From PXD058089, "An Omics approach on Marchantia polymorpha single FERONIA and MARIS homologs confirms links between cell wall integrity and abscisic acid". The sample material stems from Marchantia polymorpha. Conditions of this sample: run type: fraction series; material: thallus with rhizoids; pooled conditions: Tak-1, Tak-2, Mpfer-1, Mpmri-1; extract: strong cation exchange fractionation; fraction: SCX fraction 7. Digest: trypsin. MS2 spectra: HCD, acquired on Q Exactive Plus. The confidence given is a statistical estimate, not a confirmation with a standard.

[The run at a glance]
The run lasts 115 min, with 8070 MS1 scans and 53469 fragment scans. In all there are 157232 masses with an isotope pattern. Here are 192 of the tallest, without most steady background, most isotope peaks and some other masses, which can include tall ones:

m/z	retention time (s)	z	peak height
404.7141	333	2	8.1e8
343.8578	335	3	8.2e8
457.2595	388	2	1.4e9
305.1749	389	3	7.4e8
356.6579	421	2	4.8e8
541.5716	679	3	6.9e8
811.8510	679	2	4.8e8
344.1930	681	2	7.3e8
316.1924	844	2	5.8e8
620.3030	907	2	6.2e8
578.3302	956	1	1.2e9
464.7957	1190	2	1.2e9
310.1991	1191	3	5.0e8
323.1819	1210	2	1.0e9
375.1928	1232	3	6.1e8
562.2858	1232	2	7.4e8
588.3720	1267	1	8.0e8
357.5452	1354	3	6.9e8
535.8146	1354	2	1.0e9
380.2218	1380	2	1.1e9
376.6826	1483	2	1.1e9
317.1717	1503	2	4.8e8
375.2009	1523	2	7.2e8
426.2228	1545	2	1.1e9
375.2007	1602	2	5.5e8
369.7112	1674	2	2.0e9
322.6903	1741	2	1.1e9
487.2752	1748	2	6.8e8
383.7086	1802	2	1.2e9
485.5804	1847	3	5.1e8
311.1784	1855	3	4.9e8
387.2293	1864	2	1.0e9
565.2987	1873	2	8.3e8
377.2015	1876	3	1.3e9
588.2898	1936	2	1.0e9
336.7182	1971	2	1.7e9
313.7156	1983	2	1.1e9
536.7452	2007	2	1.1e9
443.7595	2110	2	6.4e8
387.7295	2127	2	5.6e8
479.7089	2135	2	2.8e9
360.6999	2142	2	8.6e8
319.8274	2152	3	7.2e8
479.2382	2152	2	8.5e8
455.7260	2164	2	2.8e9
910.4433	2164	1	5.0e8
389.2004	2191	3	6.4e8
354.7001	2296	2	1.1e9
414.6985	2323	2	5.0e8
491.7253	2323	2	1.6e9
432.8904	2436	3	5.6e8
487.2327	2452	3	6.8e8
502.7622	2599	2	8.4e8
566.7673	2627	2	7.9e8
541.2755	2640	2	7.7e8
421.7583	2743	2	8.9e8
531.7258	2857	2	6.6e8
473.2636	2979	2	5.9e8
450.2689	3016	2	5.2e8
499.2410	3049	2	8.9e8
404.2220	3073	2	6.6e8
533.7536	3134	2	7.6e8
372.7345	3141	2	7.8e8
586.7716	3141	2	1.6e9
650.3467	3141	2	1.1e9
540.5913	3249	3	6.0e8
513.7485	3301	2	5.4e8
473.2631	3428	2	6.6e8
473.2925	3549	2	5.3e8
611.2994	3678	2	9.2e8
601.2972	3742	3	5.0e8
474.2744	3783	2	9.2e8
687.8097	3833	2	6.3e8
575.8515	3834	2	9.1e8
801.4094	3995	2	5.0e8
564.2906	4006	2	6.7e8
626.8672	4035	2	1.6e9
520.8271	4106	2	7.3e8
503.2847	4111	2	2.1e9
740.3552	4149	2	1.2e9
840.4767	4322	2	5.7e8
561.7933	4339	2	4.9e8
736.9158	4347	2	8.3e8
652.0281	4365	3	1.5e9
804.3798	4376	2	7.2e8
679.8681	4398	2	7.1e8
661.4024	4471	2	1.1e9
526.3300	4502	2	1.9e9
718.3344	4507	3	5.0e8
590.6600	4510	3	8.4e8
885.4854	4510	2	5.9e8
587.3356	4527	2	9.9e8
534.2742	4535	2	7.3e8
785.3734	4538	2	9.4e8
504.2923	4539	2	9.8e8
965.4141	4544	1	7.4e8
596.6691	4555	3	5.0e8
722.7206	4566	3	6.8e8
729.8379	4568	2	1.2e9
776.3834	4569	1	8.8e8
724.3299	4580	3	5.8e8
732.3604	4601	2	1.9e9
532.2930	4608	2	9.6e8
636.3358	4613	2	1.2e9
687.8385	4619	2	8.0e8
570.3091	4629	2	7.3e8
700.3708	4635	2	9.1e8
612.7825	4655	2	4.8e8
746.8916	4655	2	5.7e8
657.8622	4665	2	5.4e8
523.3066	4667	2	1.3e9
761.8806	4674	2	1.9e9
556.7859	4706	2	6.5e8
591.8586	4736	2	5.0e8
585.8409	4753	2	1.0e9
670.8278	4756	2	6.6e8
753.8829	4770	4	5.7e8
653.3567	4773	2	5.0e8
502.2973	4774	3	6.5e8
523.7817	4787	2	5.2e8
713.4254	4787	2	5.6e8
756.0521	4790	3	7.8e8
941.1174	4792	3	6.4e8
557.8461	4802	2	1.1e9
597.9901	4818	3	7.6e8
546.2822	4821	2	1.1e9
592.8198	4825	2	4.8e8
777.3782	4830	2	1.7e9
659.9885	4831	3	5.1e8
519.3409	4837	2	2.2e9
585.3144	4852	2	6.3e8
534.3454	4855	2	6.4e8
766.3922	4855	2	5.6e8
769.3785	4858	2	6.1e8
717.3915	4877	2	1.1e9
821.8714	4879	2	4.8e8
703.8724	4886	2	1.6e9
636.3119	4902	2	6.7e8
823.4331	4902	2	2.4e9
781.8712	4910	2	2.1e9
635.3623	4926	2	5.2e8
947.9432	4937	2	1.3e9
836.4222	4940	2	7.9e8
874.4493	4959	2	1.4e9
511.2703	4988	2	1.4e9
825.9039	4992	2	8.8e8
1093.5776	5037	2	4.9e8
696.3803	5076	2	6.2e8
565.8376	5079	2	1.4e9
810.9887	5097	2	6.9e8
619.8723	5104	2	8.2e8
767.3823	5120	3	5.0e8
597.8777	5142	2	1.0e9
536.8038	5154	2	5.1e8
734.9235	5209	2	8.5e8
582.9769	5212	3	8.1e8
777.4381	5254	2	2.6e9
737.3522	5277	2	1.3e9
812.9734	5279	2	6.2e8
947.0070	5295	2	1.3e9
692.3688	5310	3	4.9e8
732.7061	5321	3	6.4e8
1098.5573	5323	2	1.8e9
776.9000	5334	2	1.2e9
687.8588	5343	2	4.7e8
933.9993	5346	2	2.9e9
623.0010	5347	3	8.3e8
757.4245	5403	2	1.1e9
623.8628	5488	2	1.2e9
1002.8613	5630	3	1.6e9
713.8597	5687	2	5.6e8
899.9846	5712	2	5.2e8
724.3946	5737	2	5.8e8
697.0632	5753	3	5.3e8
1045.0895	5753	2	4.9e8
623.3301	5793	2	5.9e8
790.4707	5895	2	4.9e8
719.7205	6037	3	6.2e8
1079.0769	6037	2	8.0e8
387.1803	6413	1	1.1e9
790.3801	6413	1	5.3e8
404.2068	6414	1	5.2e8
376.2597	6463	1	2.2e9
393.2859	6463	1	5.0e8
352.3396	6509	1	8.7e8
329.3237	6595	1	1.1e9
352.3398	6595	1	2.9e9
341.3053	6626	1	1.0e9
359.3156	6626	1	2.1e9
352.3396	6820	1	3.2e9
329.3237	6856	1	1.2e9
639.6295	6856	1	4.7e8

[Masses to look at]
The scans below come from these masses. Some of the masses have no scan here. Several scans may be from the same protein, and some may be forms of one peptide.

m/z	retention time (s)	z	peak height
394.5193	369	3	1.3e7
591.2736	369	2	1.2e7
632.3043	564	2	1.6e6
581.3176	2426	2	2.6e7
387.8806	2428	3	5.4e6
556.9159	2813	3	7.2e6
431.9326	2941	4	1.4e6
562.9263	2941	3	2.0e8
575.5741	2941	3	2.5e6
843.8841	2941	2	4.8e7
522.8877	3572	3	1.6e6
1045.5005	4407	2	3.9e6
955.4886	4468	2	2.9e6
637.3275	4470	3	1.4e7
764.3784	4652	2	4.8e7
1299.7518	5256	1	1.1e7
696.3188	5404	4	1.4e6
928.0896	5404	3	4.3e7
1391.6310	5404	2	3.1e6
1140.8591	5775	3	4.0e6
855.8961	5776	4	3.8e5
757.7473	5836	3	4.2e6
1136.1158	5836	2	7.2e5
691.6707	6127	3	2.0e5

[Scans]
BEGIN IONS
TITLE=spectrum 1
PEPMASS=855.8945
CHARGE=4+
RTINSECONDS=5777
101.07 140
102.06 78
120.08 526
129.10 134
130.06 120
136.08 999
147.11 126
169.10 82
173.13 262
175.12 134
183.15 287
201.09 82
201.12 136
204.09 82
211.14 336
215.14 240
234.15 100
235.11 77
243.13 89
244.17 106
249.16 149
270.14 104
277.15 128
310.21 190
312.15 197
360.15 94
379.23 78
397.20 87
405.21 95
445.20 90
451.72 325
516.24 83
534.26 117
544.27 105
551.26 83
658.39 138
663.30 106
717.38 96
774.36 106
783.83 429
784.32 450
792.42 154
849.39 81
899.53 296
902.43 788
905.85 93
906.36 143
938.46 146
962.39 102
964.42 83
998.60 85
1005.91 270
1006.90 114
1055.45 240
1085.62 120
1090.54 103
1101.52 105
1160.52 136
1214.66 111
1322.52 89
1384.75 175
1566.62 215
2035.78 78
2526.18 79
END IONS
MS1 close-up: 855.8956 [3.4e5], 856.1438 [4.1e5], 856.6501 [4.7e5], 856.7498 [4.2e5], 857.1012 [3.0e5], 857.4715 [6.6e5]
Proposed peptides:
1) LYQSFVAEYPIVSIEDPFDQDDWEHYSK - 99%
Protein: phosphopyruvate hydratase (AXG93_1783s1050, A0A176VF03)
Peak assignments: 136.08 immonium Y, 120.08 immonium F, 784.32 y12 2+ M+1, 783.83 y12 2+, 1005.91 y16 2+, 1055.45 y17 2+, 1566.62 y12, 310.21 internal PIV, 249.16 a2, 938.46 b8, 906.36 y14 2+ M+1, 101.07 immonium Q, 1160.52 y19 2+, 129.10 y1-H2O, 277.15 b2, 147.11 y1, 534.26 y4, 663.30 y5, 1101.52 b9, 962.39 y15 2+, 234.15 y2, 405.21 b3, 360.15 internal DPF, 905.85 y14 2+, 1322.52 y10, 397.20 y3, 964.42 y7, 849.39 y6, 102.06 immonium E

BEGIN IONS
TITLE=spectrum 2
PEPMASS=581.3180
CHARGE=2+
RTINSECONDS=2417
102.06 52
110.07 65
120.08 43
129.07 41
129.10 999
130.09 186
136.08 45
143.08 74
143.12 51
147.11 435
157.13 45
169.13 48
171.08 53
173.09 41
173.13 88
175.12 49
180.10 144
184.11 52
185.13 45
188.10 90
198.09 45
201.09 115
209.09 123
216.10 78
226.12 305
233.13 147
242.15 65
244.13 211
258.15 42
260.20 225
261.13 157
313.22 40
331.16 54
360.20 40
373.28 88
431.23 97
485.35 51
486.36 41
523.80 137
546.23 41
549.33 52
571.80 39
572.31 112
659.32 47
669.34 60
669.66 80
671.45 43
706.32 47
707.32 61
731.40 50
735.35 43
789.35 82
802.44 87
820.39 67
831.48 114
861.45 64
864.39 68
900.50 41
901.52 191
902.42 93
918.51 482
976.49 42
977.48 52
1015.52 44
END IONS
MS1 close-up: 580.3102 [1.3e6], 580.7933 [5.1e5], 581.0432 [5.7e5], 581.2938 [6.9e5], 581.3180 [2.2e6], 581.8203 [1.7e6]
Proposed peptides:
1) DKSC[+57.0215]NALLLK - 99%
Protein: phosphopyruvate hydratase (AXG93_1783s1050, A0A176VF03)
Peak assignments: 129.10 y1-H2O, 918.51 y8, 147.11 y1, 226.12 b2-H2O, 260.20 y2, 244.13 b2, 130.09 y1-NH3, 523.80 y9 2+, 831.48 y7, 572.31 prec-H2O 2+, 373.28 y3, 789.35 b7, 331.16 b3, 1015.52 b9, 671.45 y6, 900.50 y8-H2O, 486.36 y4

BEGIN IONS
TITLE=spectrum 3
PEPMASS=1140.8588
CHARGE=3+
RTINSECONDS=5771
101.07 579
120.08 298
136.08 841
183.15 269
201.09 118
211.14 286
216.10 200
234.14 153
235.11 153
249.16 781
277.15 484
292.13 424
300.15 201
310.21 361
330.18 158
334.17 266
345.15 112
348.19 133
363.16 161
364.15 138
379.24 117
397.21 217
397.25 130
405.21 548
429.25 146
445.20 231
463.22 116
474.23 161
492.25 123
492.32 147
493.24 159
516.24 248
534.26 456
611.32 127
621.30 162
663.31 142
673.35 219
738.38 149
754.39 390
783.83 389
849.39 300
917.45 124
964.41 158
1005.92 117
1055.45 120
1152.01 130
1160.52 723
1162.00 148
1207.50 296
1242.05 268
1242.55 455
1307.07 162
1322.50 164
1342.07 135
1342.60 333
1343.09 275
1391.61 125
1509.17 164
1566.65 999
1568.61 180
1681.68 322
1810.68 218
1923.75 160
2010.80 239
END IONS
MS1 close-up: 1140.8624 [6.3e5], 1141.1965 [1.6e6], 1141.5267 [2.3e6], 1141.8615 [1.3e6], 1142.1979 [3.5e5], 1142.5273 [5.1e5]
The same neutral mass as scan 1, at another charge and at about the same time. The peaks in common include scan 1's y5, y6, y7, y12, y12 2+, y16 2+, y17 2+ and y19 2+.
Proposed peptides:
1) LYQSFVAEYPIVSIEDPFDQDDWEHYSK - 99%
Protein: phosphopyruvate hydratase (AXG93_1783s1050, A0A176VF03)
Peak assignments: 1566.65 y12, 136.08 immonium Y, 249.16 a2, 1160.52 y19 2+, 101.07 immonium Q, 405.21 b3, 277.15 b2, 534.26 y4, 1242.55 y20 2+ M+1, 292.13 internal YQ, 783.83 y12 2+, 310.21 internal PIV, 1681.68 y13, 849.39 y6, 120.08 immonium F, 1207.50 y9, 211.14 internal PI, 183.15 internal PI-CO, 1242.05 y20 2+, 334.17 internal SFV, 2010.80 y16, 397.21 y3, 300.15 internal VAE, 216.10 internal QS, 621.30 b5-H2O, 474.23 b4-H2O, 363.16 internal QSF, 964.41 y7, 235.11 internal SF, 234.14 y2, 738.38 b6, 663.31 y5, 364.15 internal AEY, 1342.07 y22 2+, 1152.01 y19-NH3 2+, 1391.61 y23 2+, 492.25 b4, 1055.45 y17 2+, 201.09 internal AE, 1005.92 y16 2+, 463.22 internal VAEY, 345.15 internal QSF-H2O

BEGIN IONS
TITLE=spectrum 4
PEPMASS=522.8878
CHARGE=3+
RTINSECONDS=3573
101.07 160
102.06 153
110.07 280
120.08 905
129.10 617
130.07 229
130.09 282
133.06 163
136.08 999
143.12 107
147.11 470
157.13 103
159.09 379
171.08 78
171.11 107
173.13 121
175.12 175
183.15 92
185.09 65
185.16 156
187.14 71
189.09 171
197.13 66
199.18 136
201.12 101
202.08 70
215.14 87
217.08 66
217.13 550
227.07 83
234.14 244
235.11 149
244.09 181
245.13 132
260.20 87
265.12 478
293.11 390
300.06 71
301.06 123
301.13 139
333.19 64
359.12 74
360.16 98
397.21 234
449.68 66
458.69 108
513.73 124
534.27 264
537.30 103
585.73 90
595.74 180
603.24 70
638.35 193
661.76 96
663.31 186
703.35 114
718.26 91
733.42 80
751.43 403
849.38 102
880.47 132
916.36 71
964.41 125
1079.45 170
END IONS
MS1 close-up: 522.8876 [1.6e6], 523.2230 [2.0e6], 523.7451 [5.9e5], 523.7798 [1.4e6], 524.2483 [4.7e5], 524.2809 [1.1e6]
Relative to scan 1, the neutral mass is about 1853.91 Da lighter. The peaks in common include that scan's y1, y2, y3, y4, y5, y6 and y7.
Proposed peptides:
1) PFDQDDWEHYSK - 99%
Protein: phosphopyruvate hydratase (AXG93_1783s1050, A0A176VF03)
Peak assignments: 136.08 immonium Y, 120.08 immonium F, 129.10 y1-H2O, 217.13 a2, 147.11 y1, 159.09 immonium W, 130.09 y1-NH3, 110.07 immonium H, 534.27 y4, 234.14 y2, 397.21 y3, 663.31 y5, 244.09 internal DQ, 595.74 y9-NH3 2+, 1079.45 y8, 101.07 immonium Q, 102.06 immonium E, 301.13 internal HY, 245.13 b2, 964.41 y7, 849.38 y6, 360.16 b3, 661.76 y10 2+, 718.26 b6, 585.73 b9 2+, 359.12 internal DQD, 603.24 b5

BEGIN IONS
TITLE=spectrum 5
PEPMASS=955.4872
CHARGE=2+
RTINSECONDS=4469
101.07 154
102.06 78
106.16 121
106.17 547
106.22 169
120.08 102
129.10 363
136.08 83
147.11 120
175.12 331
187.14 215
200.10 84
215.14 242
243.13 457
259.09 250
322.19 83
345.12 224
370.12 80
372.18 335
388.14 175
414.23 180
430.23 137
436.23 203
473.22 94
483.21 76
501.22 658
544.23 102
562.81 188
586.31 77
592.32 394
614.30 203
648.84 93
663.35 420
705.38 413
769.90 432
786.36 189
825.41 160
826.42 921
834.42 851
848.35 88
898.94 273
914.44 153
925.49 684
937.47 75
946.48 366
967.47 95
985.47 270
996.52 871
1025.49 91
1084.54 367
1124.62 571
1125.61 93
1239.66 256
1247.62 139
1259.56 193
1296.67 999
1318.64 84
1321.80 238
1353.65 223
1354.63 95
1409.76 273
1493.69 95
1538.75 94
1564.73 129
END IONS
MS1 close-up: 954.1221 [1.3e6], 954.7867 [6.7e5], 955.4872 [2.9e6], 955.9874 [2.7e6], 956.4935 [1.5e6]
Proposed peptides:
1) IEEELGDKAVYAGVNFR - 99%
Protein: phosphopyruvate hydratase (AXG93_1783s1050, A0A176VF03)
Peak assignments: 1296.67 y12, 826.42 y7, 996.52 y9, 834.42 y15 2+, 925.49 y8, 501.22 b4, 1124.62 y10, 243.13 b2, 769.90 y14 2+, 663.35 y6, 705.38 y13 2+, 592.32 y5, 1084.54 b10, 946.48 prec-H2O 2+, 372.18 b3, 175.12 y1, 898.94 y16 2+, 1409.76 y13, 985.47 b9, 1239.66 y11, 259.09 internal EE, 215.14 a2, 436.23 y3, 614.30 b5, 786.36 b7, 562.81 y10 2+, 414.23 internal LGDK, 388.14 internal EEE, 825.41 y15-H2O 2+, 914.44 b8, 1247.62 b11, 120.08 immonium F, 967.47 b9-H2O, 473.22 a4, 648.84 y12 2+, 1318.64 b12, 136.08 immonium Y, 322.19 y2, 370.12 internal EEE-H2O, 102.06 immonium E, 586.31 a5, 483.21 b4-H2O

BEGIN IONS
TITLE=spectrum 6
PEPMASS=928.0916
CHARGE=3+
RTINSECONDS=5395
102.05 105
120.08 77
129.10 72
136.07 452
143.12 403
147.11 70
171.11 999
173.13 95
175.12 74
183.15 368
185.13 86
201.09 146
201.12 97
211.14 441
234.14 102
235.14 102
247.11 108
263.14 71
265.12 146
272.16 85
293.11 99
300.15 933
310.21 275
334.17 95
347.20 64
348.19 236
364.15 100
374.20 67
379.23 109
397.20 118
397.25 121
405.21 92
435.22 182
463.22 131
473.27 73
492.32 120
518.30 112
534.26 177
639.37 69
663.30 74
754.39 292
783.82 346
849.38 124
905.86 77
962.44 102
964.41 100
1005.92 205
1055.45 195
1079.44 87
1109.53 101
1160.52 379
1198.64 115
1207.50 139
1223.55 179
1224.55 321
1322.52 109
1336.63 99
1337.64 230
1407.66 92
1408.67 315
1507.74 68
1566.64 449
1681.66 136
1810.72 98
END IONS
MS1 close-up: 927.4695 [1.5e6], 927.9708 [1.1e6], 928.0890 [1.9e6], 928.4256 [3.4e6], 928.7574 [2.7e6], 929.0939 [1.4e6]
Against scan 1, the neutral mass is about 638.30 Da lighter. Recurring here: that scan's y7, y10, y12, y12 2+, y14 2+, y16 2+, y17 2+ and y19 2+. Shifted by that mass: that scan's b8 to 300.15 (b3 here), b9 to 463.22 (b4 here).
Proposed peptides:
1) VAEYPIVSIEDPFDQDDWEHYSK - 99%
Protein: phosphopyruvate hydratase (AXG93_1783s1050, A0A176VF03)
Peak assignments: 171.11 b2, 300.15 b3, 136.07 immonium Y, 1566.64 y12, 211.14 internal PI, 143.12 a2, 1160.52 y19 2+, 183.15 internal PI-CO, 783.82 y12 2+, 310.21 internal PIV, 1005.92 y16 2+, 1055.45 y17 2+, 435.22 a4, 534.26 y4, 265.12 internal EY-CO, 201.09 internal AE, 1207.50 y9, 1681.66 y13, 463.22 b4, 849.38 y6, 1322.52 y10, 102.05 immonium E, 234.14 y2, 964.41 y7, 364.15 internal AEY, 293.11 internal EY, 1810.72 y14, 201.12 internal SI, 173.13 internal SI-CO, 1079.44 y8, 272.16 a3, 120.08 immonium F, 905.86 y14 2+, 663.30 y5, 473.27 internal YPIV, 129.10 y1-H2O, 147.11 y1, 639.37 internal PIVSIE, 374.20 internal YPI

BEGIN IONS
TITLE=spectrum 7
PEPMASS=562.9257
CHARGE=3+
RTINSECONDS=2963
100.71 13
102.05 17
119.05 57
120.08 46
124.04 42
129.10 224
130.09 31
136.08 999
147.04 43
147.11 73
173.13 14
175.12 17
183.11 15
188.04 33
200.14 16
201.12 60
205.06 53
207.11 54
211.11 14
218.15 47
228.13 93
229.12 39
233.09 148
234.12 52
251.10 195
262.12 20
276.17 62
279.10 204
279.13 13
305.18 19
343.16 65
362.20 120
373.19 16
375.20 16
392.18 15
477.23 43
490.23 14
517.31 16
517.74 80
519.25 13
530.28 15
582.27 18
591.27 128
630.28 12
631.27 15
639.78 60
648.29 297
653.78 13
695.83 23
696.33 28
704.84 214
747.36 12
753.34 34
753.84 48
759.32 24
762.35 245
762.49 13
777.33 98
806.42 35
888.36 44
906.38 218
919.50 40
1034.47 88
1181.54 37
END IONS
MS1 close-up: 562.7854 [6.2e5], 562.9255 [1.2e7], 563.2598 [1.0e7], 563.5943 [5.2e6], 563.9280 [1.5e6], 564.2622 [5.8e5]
Proposed peptides:
1) YDLNFKEEGNDGSAK - 99%
Protein: phosphopyruvate hydratase (AXG93_1783s1050, A0A176VF03)
Peak assignments: 136.08 immonium Y, 648.29 y7, 762.35 y14 2+, 129.10 y1-H2O, 906.38 y9, 704.84 y13 2+, 279.10 b2, 251.10 a2, 591.27 y6, 362.20 y4, 777.33 y8, 228.13 internal LN, 1034.47 y10, 517.74 y10 2+, 147.11 y1, 343.16 internal DLN, 276.17 internal FK, 639.78 y12-NH3 2+, 201.12 y2-NH3, 234.12 internal NF-CO, 753.84 y14-NH3 2+, 218.15 y2, 120.08 immonium F, 888.36 y9-H2O, 477.23 y5, 229.12 internal DL, 1181.54 y11, 753.34 y14-H2O 2+, 130.09 y1-NH3, 696.33 y13-H2O 2+ M+1, 759.32 y8-H2O, 695.83 y13-H2O 2+, 262.12 internal NF, 305.18 y3, 582.27 y11-H2O 2+, 102.05 immonium E, 200.14 y2-H2O, 375.20 internal LNF, 631.27 y7-NH3, 392.18 b3, 490.23 internal DLNF, 519.25 internal NFKE, 630.28 y7-H2O

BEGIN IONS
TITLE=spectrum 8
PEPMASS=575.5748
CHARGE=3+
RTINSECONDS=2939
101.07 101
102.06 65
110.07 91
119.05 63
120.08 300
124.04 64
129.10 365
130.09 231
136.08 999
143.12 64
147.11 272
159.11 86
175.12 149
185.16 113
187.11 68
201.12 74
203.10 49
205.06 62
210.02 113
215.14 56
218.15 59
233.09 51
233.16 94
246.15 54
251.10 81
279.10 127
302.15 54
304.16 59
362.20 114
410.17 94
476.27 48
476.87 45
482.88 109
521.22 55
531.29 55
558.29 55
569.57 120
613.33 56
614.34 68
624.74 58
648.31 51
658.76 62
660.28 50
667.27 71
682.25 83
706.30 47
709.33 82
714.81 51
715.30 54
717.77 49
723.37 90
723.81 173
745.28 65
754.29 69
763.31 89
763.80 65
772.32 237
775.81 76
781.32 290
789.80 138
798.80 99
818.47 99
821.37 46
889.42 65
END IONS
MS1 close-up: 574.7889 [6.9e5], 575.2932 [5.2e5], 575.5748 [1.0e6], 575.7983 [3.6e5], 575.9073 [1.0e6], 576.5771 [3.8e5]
Relative to scan 7, this peptide measures about 37.95 Da heavier. Recurring here: that scan's b2, y1, y2, y4 and y7. Moved by the same mass, divided by the ion's charge: that scan's y13 2+ to 723.81, y14 2+ to 781.32.
Proposed peptides:
1) YDLNFKEEGNDGSAK and a calcium ion in place of two protons (+37.947 Da), position not fixed by the fragments - 90%
Protein: phosphopyruvate hydratase (AXG93_1783s1050, A0A176VF03)
Peak assignments: 136.08 immonium Y, 129.10 y1-H2O, 120.08 immonium F, 781.32 y14 2+, 147.11 y1, 772.32 y14-H2O 2+, 130.09 y1-NH3, 723.81 y13 2+, 789.80 b14 2+, 279.10 b2, 569.57 prec-H2O 3+, 362.20 y4, 482.88 y13 3+, 682.25 b11 2+, 251.10 a2, 201.12 y2-NH3, 667.27 y12 2+, 754.29 b13 2+, 745.28 b13-H2O 2+, 102.06 immonium E, 658.76 y12-NH3 2+, 218.15 y2, 624.74 b10 2+, 521.22 y14 3+, 715.30 y13-NH3 2+, 648.31 y7, 714.81 y13-H2O 2+

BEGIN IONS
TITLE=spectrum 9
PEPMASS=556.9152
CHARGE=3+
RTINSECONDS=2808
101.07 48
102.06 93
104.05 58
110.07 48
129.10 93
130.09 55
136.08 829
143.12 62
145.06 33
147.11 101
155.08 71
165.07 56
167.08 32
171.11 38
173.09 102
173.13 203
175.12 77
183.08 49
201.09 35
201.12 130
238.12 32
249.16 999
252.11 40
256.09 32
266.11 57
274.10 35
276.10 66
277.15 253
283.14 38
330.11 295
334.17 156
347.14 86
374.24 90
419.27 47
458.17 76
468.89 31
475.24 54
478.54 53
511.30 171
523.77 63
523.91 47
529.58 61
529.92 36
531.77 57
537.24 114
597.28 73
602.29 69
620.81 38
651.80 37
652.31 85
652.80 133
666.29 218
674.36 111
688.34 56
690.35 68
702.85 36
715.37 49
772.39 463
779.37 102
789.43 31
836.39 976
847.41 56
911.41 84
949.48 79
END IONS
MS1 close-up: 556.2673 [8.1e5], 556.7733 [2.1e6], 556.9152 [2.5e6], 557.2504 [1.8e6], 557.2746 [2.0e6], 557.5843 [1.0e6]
Proposed peptides:
1) EAM[+15.9949]QM[+15.9949]GSEVYHNLK - 99%
Protein: phosphopyruvate hydratase (AXG93_1783s1050, A0A176VF03)
Peak assignments: 136.08 immonium Y, 330.11 b3-H2O, 511.30 y4, 652.80 y11-NH3 2+, 674.36 y5, 173.09 a2, 147.11 y1, 102.06 a1, 129.10 y1-H2O, 374.24 y3, 347.14 internal AM[+15.9949]Q, 652.31 y11-H2O 2+, 458.17 b4-H2O, 597.28 y10 2+, 523.77 y9 2+, 104.05 immonium M, 130.09 y1-NH3, 183.08 b2-H2O, 110.07 immonium H, 101.07 immonium Q, 201.09 b2, 274.10 internal GSE, 256.09 internal GSE-H2O

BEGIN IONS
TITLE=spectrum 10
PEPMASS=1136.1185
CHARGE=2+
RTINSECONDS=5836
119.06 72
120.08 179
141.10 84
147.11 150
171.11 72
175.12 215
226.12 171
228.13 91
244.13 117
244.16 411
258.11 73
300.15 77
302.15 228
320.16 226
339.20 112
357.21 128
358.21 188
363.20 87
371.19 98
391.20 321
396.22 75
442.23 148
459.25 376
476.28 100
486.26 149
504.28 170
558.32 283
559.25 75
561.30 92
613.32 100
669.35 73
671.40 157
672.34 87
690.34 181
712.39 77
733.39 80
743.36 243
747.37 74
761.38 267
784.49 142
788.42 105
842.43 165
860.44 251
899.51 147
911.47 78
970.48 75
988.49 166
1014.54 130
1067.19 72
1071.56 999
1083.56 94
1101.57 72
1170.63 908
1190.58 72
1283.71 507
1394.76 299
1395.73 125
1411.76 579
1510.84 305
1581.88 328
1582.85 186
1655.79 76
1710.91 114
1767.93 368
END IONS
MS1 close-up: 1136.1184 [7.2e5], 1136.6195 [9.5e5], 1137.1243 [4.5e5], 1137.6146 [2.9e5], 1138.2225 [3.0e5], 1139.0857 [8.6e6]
Proposed peptides:
1) FTAALGEAVQIVGDDLLVTNPK - 99%
Protein: phosphopyruvate hydratase (AXG93_1783s1050, A0A176VF03)
Peak assignments: 1071.56 y10, 1170.63 y11, 1411.76 y13, 1283.71 y12, 244.16 y2, 459.25 y4, 1767.93 y17, 1581.88 y15, 391.20 b4, 1510.84 y14, 558.32 y5, 761.38 b8, 860.44 b9, 743.36 b8-H2O, 302.15 b3-H2O, 320.16 b3, 358.21 y3, 690.34 b7, 120.08 immonium F, 226.12 internal TAA-H2O, 504.28 b5, 988.49 b10, 842.43 b9-H2O, 671.40 y6, 147.11 y1, 486.26 b5-H2O, 442.23 y4-NH3, 899.51 y8, 784.49 y7, 1014.54 y9, 357.21 internal TAAL, 244.13 internal TAA, 1710.91 y16, 476.28 a5, 371.19 internal ALGE, 561.30 b6, 228.13 internal VQ, 672.34 b7-H2O, 363.20 a4, 733.39 a8, 300.15 internal LGE, 258.11 internal GEA, 171.11 internal LG

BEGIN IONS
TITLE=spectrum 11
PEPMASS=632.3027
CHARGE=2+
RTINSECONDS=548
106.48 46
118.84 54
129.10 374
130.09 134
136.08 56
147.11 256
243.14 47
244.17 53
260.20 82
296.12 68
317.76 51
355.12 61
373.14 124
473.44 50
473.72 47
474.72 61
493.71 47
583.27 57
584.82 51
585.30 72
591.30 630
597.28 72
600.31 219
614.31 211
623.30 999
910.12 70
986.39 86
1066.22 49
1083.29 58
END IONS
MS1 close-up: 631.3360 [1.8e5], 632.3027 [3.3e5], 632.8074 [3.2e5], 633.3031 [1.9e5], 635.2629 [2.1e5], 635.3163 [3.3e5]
Proposed peptides: no reliable match

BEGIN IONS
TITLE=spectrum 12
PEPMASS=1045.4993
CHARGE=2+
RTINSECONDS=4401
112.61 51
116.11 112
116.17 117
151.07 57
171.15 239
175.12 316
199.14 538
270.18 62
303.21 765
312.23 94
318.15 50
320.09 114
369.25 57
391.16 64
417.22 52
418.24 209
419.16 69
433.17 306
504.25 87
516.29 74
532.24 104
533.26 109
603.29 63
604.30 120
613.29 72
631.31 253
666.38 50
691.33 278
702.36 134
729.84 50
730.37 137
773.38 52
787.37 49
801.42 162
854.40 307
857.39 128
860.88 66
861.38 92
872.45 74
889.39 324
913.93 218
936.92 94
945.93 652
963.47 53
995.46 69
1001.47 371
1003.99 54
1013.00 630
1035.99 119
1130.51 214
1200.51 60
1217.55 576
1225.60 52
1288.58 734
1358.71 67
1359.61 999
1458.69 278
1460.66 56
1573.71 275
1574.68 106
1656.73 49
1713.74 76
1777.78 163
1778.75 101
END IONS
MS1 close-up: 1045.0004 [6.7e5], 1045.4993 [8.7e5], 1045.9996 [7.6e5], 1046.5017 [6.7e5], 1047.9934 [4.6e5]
Proposed peptides:
1) VVIGM[+15.9949]DVAASEFYSADDKR via the M+1 peak - 99%
Protein: phosphopyruvate hydratase (AXG93_1783s1050, A0A176VF03)
Peak assignments: 1359.61 y12, 303.21 y2, 1288.58 y11, 945.93 y17 2+, 1013.00 prec-CH4SO 2+, 1217.55 y10, 199.14 b2, 1001.47 y8, 889.39 y16 2+, 175.12 y1, 854.40 y7, 433.17 internal IGM[+15.9949]D, 691.33 y6, 1458.69 y13, 1573.71 y14, 631.31 b6, 171.15 a2, 913.93 y17-CH4SO 2+, 1130.51 y9, 418.24 y3, 1777.78 y16, 801.42 b8, 730.37 b7, 857.39 y16-CH4SO 2+, 604.30 y5, 1035.99 prec-H2O 2+, 320.09 internal GM[+15.9949]D, 533.26 y4, 936.92 y17-H2O 2+, 312.23 b3, 861.38 y15 2+ M+1, 516.29 b5, 872.45 b9, 613.29 b6-H2O, 419.16 internal GM[+15.9949]DV, 995.46 y18 2+, 860.88 y15 2+, 270.18 internal VIG, 1200.51 y10-NH3, 369.25 b4, 417.22 internal VIGM[+15.9949], 318.15 internal IGM[+15.9949], 729.84 y13 2+, 666.38 b7-CH4SO, 787.37 y14 2+

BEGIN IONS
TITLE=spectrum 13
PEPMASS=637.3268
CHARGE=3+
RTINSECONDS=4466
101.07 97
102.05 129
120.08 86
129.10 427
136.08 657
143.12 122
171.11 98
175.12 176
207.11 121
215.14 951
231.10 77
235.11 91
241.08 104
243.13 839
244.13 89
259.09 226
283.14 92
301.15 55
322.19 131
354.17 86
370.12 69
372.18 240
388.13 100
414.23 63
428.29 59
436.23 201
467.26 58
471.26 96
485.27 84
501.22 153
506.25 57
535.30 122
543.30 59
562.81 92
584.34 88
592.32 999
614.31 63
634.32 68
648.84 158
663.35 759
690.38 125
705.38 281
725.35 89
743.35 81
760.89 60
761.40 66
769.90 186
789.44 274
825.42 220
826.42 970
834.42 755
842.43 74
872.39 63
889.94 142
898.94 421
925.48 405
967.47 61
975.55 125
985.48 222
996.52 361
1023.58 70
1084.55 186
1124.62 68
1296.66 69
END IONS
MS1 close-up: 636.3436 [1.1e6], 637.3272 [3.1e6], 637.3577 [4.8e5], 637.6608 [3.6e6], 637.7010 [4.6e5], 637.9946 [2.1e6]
Same neutral mass as scan 5, at another charge and at about the same time. Shared peaks include that scan's y10, y10 2+, y12, y12 2+, y13 2+, y14 2+, y15 2+ and y16 2+.
Proposed peptides:
1) IEEELGDKAVYAGVNFR - 99%
Protein: phosphopyruvate hydratase (AXG93_1783s1050, A0A176VF03)
Peak assignments: 592.32 y5, 826.42 y7, 215.14 a2, 243.13 b2, 663.35 y6, 834.42 y15 2+, 136.08 immonium Y, 898.94 y16 2+, 925.48 y8, 996.52 y9, 705.38 y13 2+, 372.18 b3, 259.09 internal EE, 985.48 b9, 825.42 y15-H2O 2+, 436.23 y3, 769.90 y14 2+, 1084.55 b10, 175.12 y1, 648.84 y12 2+, 501.22 b4, 889.94 y16-H2O 2+, 322.19 y2, 102.05 immonium E, 535.30 y4, 143.12 internal LG-CO, 207.11 internal YA-CO, 241.08 internal EE-H2O, 388.13 internal EEE, 171.11 internal LG, 562.81 y10 2+, 235.11 internal YA, 120.08 immonium F, 231.10 internal EE-CO, 1296.66 y12, 370.12 internal EEE-H2O, 1124.62 y10, 761.40 y14-H2O 2+ M+1, 414.23 internal LGDK, 614.31 b5, 967.47 b9-H2O, 760.89 y14-H2O 2+, 301.15 internal GDK

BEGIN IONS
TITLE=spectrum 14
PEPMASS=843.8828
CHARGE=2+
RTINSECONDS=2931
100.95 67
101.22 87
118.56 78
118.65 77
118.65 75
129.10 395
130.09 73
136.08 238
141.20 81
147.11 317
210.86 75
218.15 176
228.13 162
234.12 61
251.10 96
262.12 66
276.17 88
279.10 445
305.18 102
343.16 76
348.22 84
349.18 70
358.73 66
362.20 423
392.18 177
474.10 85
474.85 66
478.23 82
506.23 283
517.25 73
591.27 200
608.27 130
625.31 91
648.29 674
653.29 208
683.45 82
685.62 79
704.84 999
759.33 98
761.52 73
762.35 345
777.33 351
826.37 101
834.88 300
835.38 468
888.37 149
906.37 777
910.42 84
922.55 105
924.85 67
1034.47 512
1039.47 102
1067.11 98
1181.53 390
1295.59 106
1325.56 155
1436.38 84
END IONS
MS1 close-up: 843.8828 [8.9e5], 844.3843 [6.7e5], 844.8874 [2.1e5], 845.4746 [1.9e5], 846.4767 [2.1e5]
The same neutral mass as scan 7, at another charge. Recurring here: scan 7's y6, y7, y8, y9, y10, y11, y13 2+ and y14 2+.
Proposed peptides:
1) YDLNFKEEGNDGSAK - 99%
Protein: phosphopyruvate hydratase (AXG93_1783s1050, A0A176VF03)
Peak assignments: 704.84 y13 2+, 906.37 y9, 648.29 y7, 1034.47 y10, 835.38 prec-NH3 2+, 279.10 b2, 362.20 y4, 129.10 y1-H2O, 1181.53 y11, 777.33 y8, 762.35 y14 2+, 147.11 y1, 834.88 prec-H2O 2+, 506.23 b4, 136.08 immonium Y, 653.29 b5, 591.27 y6, 392.18 b3, 218.15 y2, 228.13 internal LN, 1325.56 b11, 888.37 y9-H2O, 1295.59 y12, 305.18 y3, 1039.47 b8, 759.33 y8-H2O, 251.10 a2, 276.17 internal FK, 910.42 b7, 478.23 a4, 130.09 y1-NH3, 262.12 internal NF, 234.12 internal NF-CO

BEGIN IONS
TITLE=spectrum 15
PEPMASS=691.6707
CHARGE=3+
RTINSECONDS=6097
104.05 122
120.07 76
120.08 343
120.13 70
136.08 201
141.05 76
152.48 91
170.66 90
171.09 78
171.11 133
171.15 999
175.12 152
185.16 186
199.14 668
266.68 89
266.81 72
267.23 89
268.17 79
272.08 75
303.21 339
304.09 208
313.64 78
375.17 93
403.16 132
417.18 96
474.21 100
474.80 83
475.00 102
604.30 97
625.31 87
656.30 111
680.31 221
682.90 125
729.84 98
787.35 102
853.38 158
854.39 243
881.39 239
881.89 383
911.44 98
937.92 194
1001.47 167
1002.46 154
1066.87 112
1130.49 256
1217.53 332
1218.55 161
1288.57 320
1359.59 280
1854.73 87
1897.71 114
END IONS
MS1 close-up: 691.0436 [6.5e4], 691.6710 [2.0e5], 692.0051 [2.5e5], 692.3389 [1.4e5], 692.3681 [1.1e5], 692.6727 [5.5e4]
Proposed peptides:
1) VVIGMDVAASEFYSADDKR - 99%
Protein: phosphopyruvate hydratase (AXG93_1783s1050, A0A176VF03)
Peak assignments: 171.15 a2, 199.14 b2, 881.89 y16 2+ M+1, 120.08 immonium F, 303.21 y2, 1217.53 y10, 1288.57 y11, 1359.59 y12, 1130.49 y9, 854.39 y7, 881.39 y16 2+, 680.31 y12 2+, 304.09 internal GMD, 136.08 immonium Y, 937.92 y17 2+, 1001.47 y8, 175.12 y1, 171.11 internal IG, 403.16 internal GMDV, 104.05 immonium M, 787.35 y14 2+, 729.84 y13 2+, 604.30 y5, 417.18 internal IGMD

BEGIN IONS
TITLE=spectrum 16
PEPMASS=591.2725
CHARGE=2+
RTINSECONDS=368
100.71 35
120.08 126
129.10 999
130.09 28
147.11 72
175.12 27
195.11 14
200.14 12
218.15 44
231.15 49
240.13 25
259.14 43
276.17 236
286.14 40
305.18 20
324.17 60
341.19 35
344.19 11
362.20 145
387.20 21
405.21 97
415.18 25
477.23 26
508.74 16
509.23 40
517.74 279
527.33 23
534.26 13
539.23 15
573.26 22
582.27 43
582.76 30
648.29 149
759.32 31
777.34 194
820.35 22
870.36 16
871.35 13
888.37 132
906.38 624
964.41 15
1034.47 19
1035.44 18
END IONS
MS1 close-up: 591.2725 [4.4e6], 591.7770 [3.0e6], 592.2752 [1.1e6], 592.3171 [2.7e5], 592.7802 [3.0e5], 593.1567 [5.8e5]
Against scan 14, the neutral mass is about 505.22 Da lighter. Shared peaks include that scan's y1, y2, y3, y4, y7, y8, y9 and y10. Moved by the same mass: scan 14's b8 to 534.26 (b4 here), b11 to 820.35 (b7 here).
Proposed peptides:
1) FKEEGNDGSAK - 99%
Protein: phosphopyruvate hydratase (AXG93_1783s1050, A0A176VF03)
Peak assignments: 129.10 y1-H2O, 906.38 y9, 517.74 y10 2+, 276.17 b2, 777.34 y8, 648.29 y7, 362.20 y4, 888.37 y9-H2O, 120.08 immonium F, 405.21 b3, 147.11 y1, 218.15 y2, 582.27 prec-H2O 2+, 259.14 b2-NH3, 509.23 y10-NH3 2+, 759.32 y8-H2O, 582.76 prec-NH3 2+, 130.09 y1-NH3, 477.23 y5, 820.35 b7, 573.26 b5-H2O, 387.20 b3-H2O, 305.18 y3, 1034.47 y10, 1035.44 b10, 508.74 y10-H2O 2+, 964.41 b9, 534.26 b4, 200.14 y2-H2O, 344.19 y4-H2O

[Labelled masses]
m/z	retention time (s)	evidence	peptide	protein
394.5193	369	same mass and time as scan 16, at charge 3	FKEEGNDGSAK	phosphopyruvate hydratase (A0A176VF03)
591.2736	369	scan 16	FKEEGNDGSAK	phosphopyruvate hydratase (A0A176VF03)
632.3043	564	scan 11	not assigned	-
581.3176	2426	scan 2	DKSC[+57.0215]NALLLK	phosphopyruvate hydratase (A0A176VF03)
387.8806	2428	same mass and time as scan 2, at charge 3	DKSC[+57.0215]NALLLK	phosphopyruvate hydratase (A0A176VF03)
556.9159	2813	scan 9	EAM[+15.9949]QM[+15.9949]GSEVYHNLK	phosphopyruvate hydratase (A0A176VF03)
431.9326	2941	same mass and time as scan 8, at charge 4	YDLNFKEEGNDGSAK with a calcium ion in place of two protons (+37.947 Da); the site is not settled	phosphopyruvate hydratase (A0A176VF03)
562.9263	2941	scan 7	YDLNFKEEGNDGSAK	phosphopyruvate hydratase (A0A176VF03)
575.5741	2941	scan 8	YDLNFKEEGNDGSAK + a calcium ion in place of two protons (+37.947 Da) (site open)	phosphopyruvate hydratase (A0A176VF03)
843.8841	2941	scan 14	YDLNFKEEGNDGSAK	phosphopyruvate hydratase (A0A176VF03)
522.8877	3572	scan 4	PFDQDDWEHYSK	phosphopyruvate hydratase (A0A176VF03)
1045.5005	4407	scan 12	VVIGM[+15.9949]DVAASEFYSADDKR via the M+1 peak	phosphopyruvate hydratase (A0A176VF03)
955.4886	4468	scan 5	IEEELGDKAVYAGVNFR	phosphopyruvate hydratase (A0A176VF03)
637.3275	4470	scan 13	IEEELGDKAVYAGVNFR	phosphopyruvate hydratase (A0A176VF03)
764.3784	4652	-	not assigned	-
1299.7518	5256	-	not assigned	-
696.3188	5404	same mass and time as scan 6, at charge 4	VAEYPIVSIEDPFDQDDWEHYSK	phosphopyruvate hydratase (A0A176VF03)
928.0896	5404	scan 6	VAEYPIVSIEDPFDQDDWEHYSK	phosphopyruvate hydratase (A0A176VF03)
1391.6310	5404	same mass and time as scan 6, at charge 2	VAEYPIVSIEDPFDQDDWEHYSK	phosphopyruvate hydratase (A0A176VF03)
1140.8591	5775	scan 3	LYQSFVAEYPIVSIEDPFDQDDWEHYSK	phosphopyruvate hydratase (A0A176VF03)
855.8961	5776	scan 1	LYQSFVAEYPIVSIEDPFDQDDWEHYSK	phosphopyruvate hydratase (A0A176VF03)
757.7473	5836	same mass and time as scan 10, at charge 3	FTAALGEAVQIVGDDLLVTNPK	phosphopyruvate hydratase (A0A176VF03)
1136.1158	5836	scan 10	FTAALGEAVQIVGDDLLVTNPK	phosphopyruvate hydratase (A0A176VF03)
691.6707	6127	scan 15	VVIGMDVAASEFYSADDKR	phosphopyruvate hydratase (A0A176VF03)

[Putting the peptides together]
- Scans 1, 2, 3, 4, 5, 6, 7, 8, 9, 10, 12, 13, 14, 15 and 16: 10 peptides of phosphopyruvate hydratase (AXG93_1783s1050, A0A176VF03). These scans cover residues 364-377, 424-457, 466-515, 523-532 and 602-618 of its 624 residues.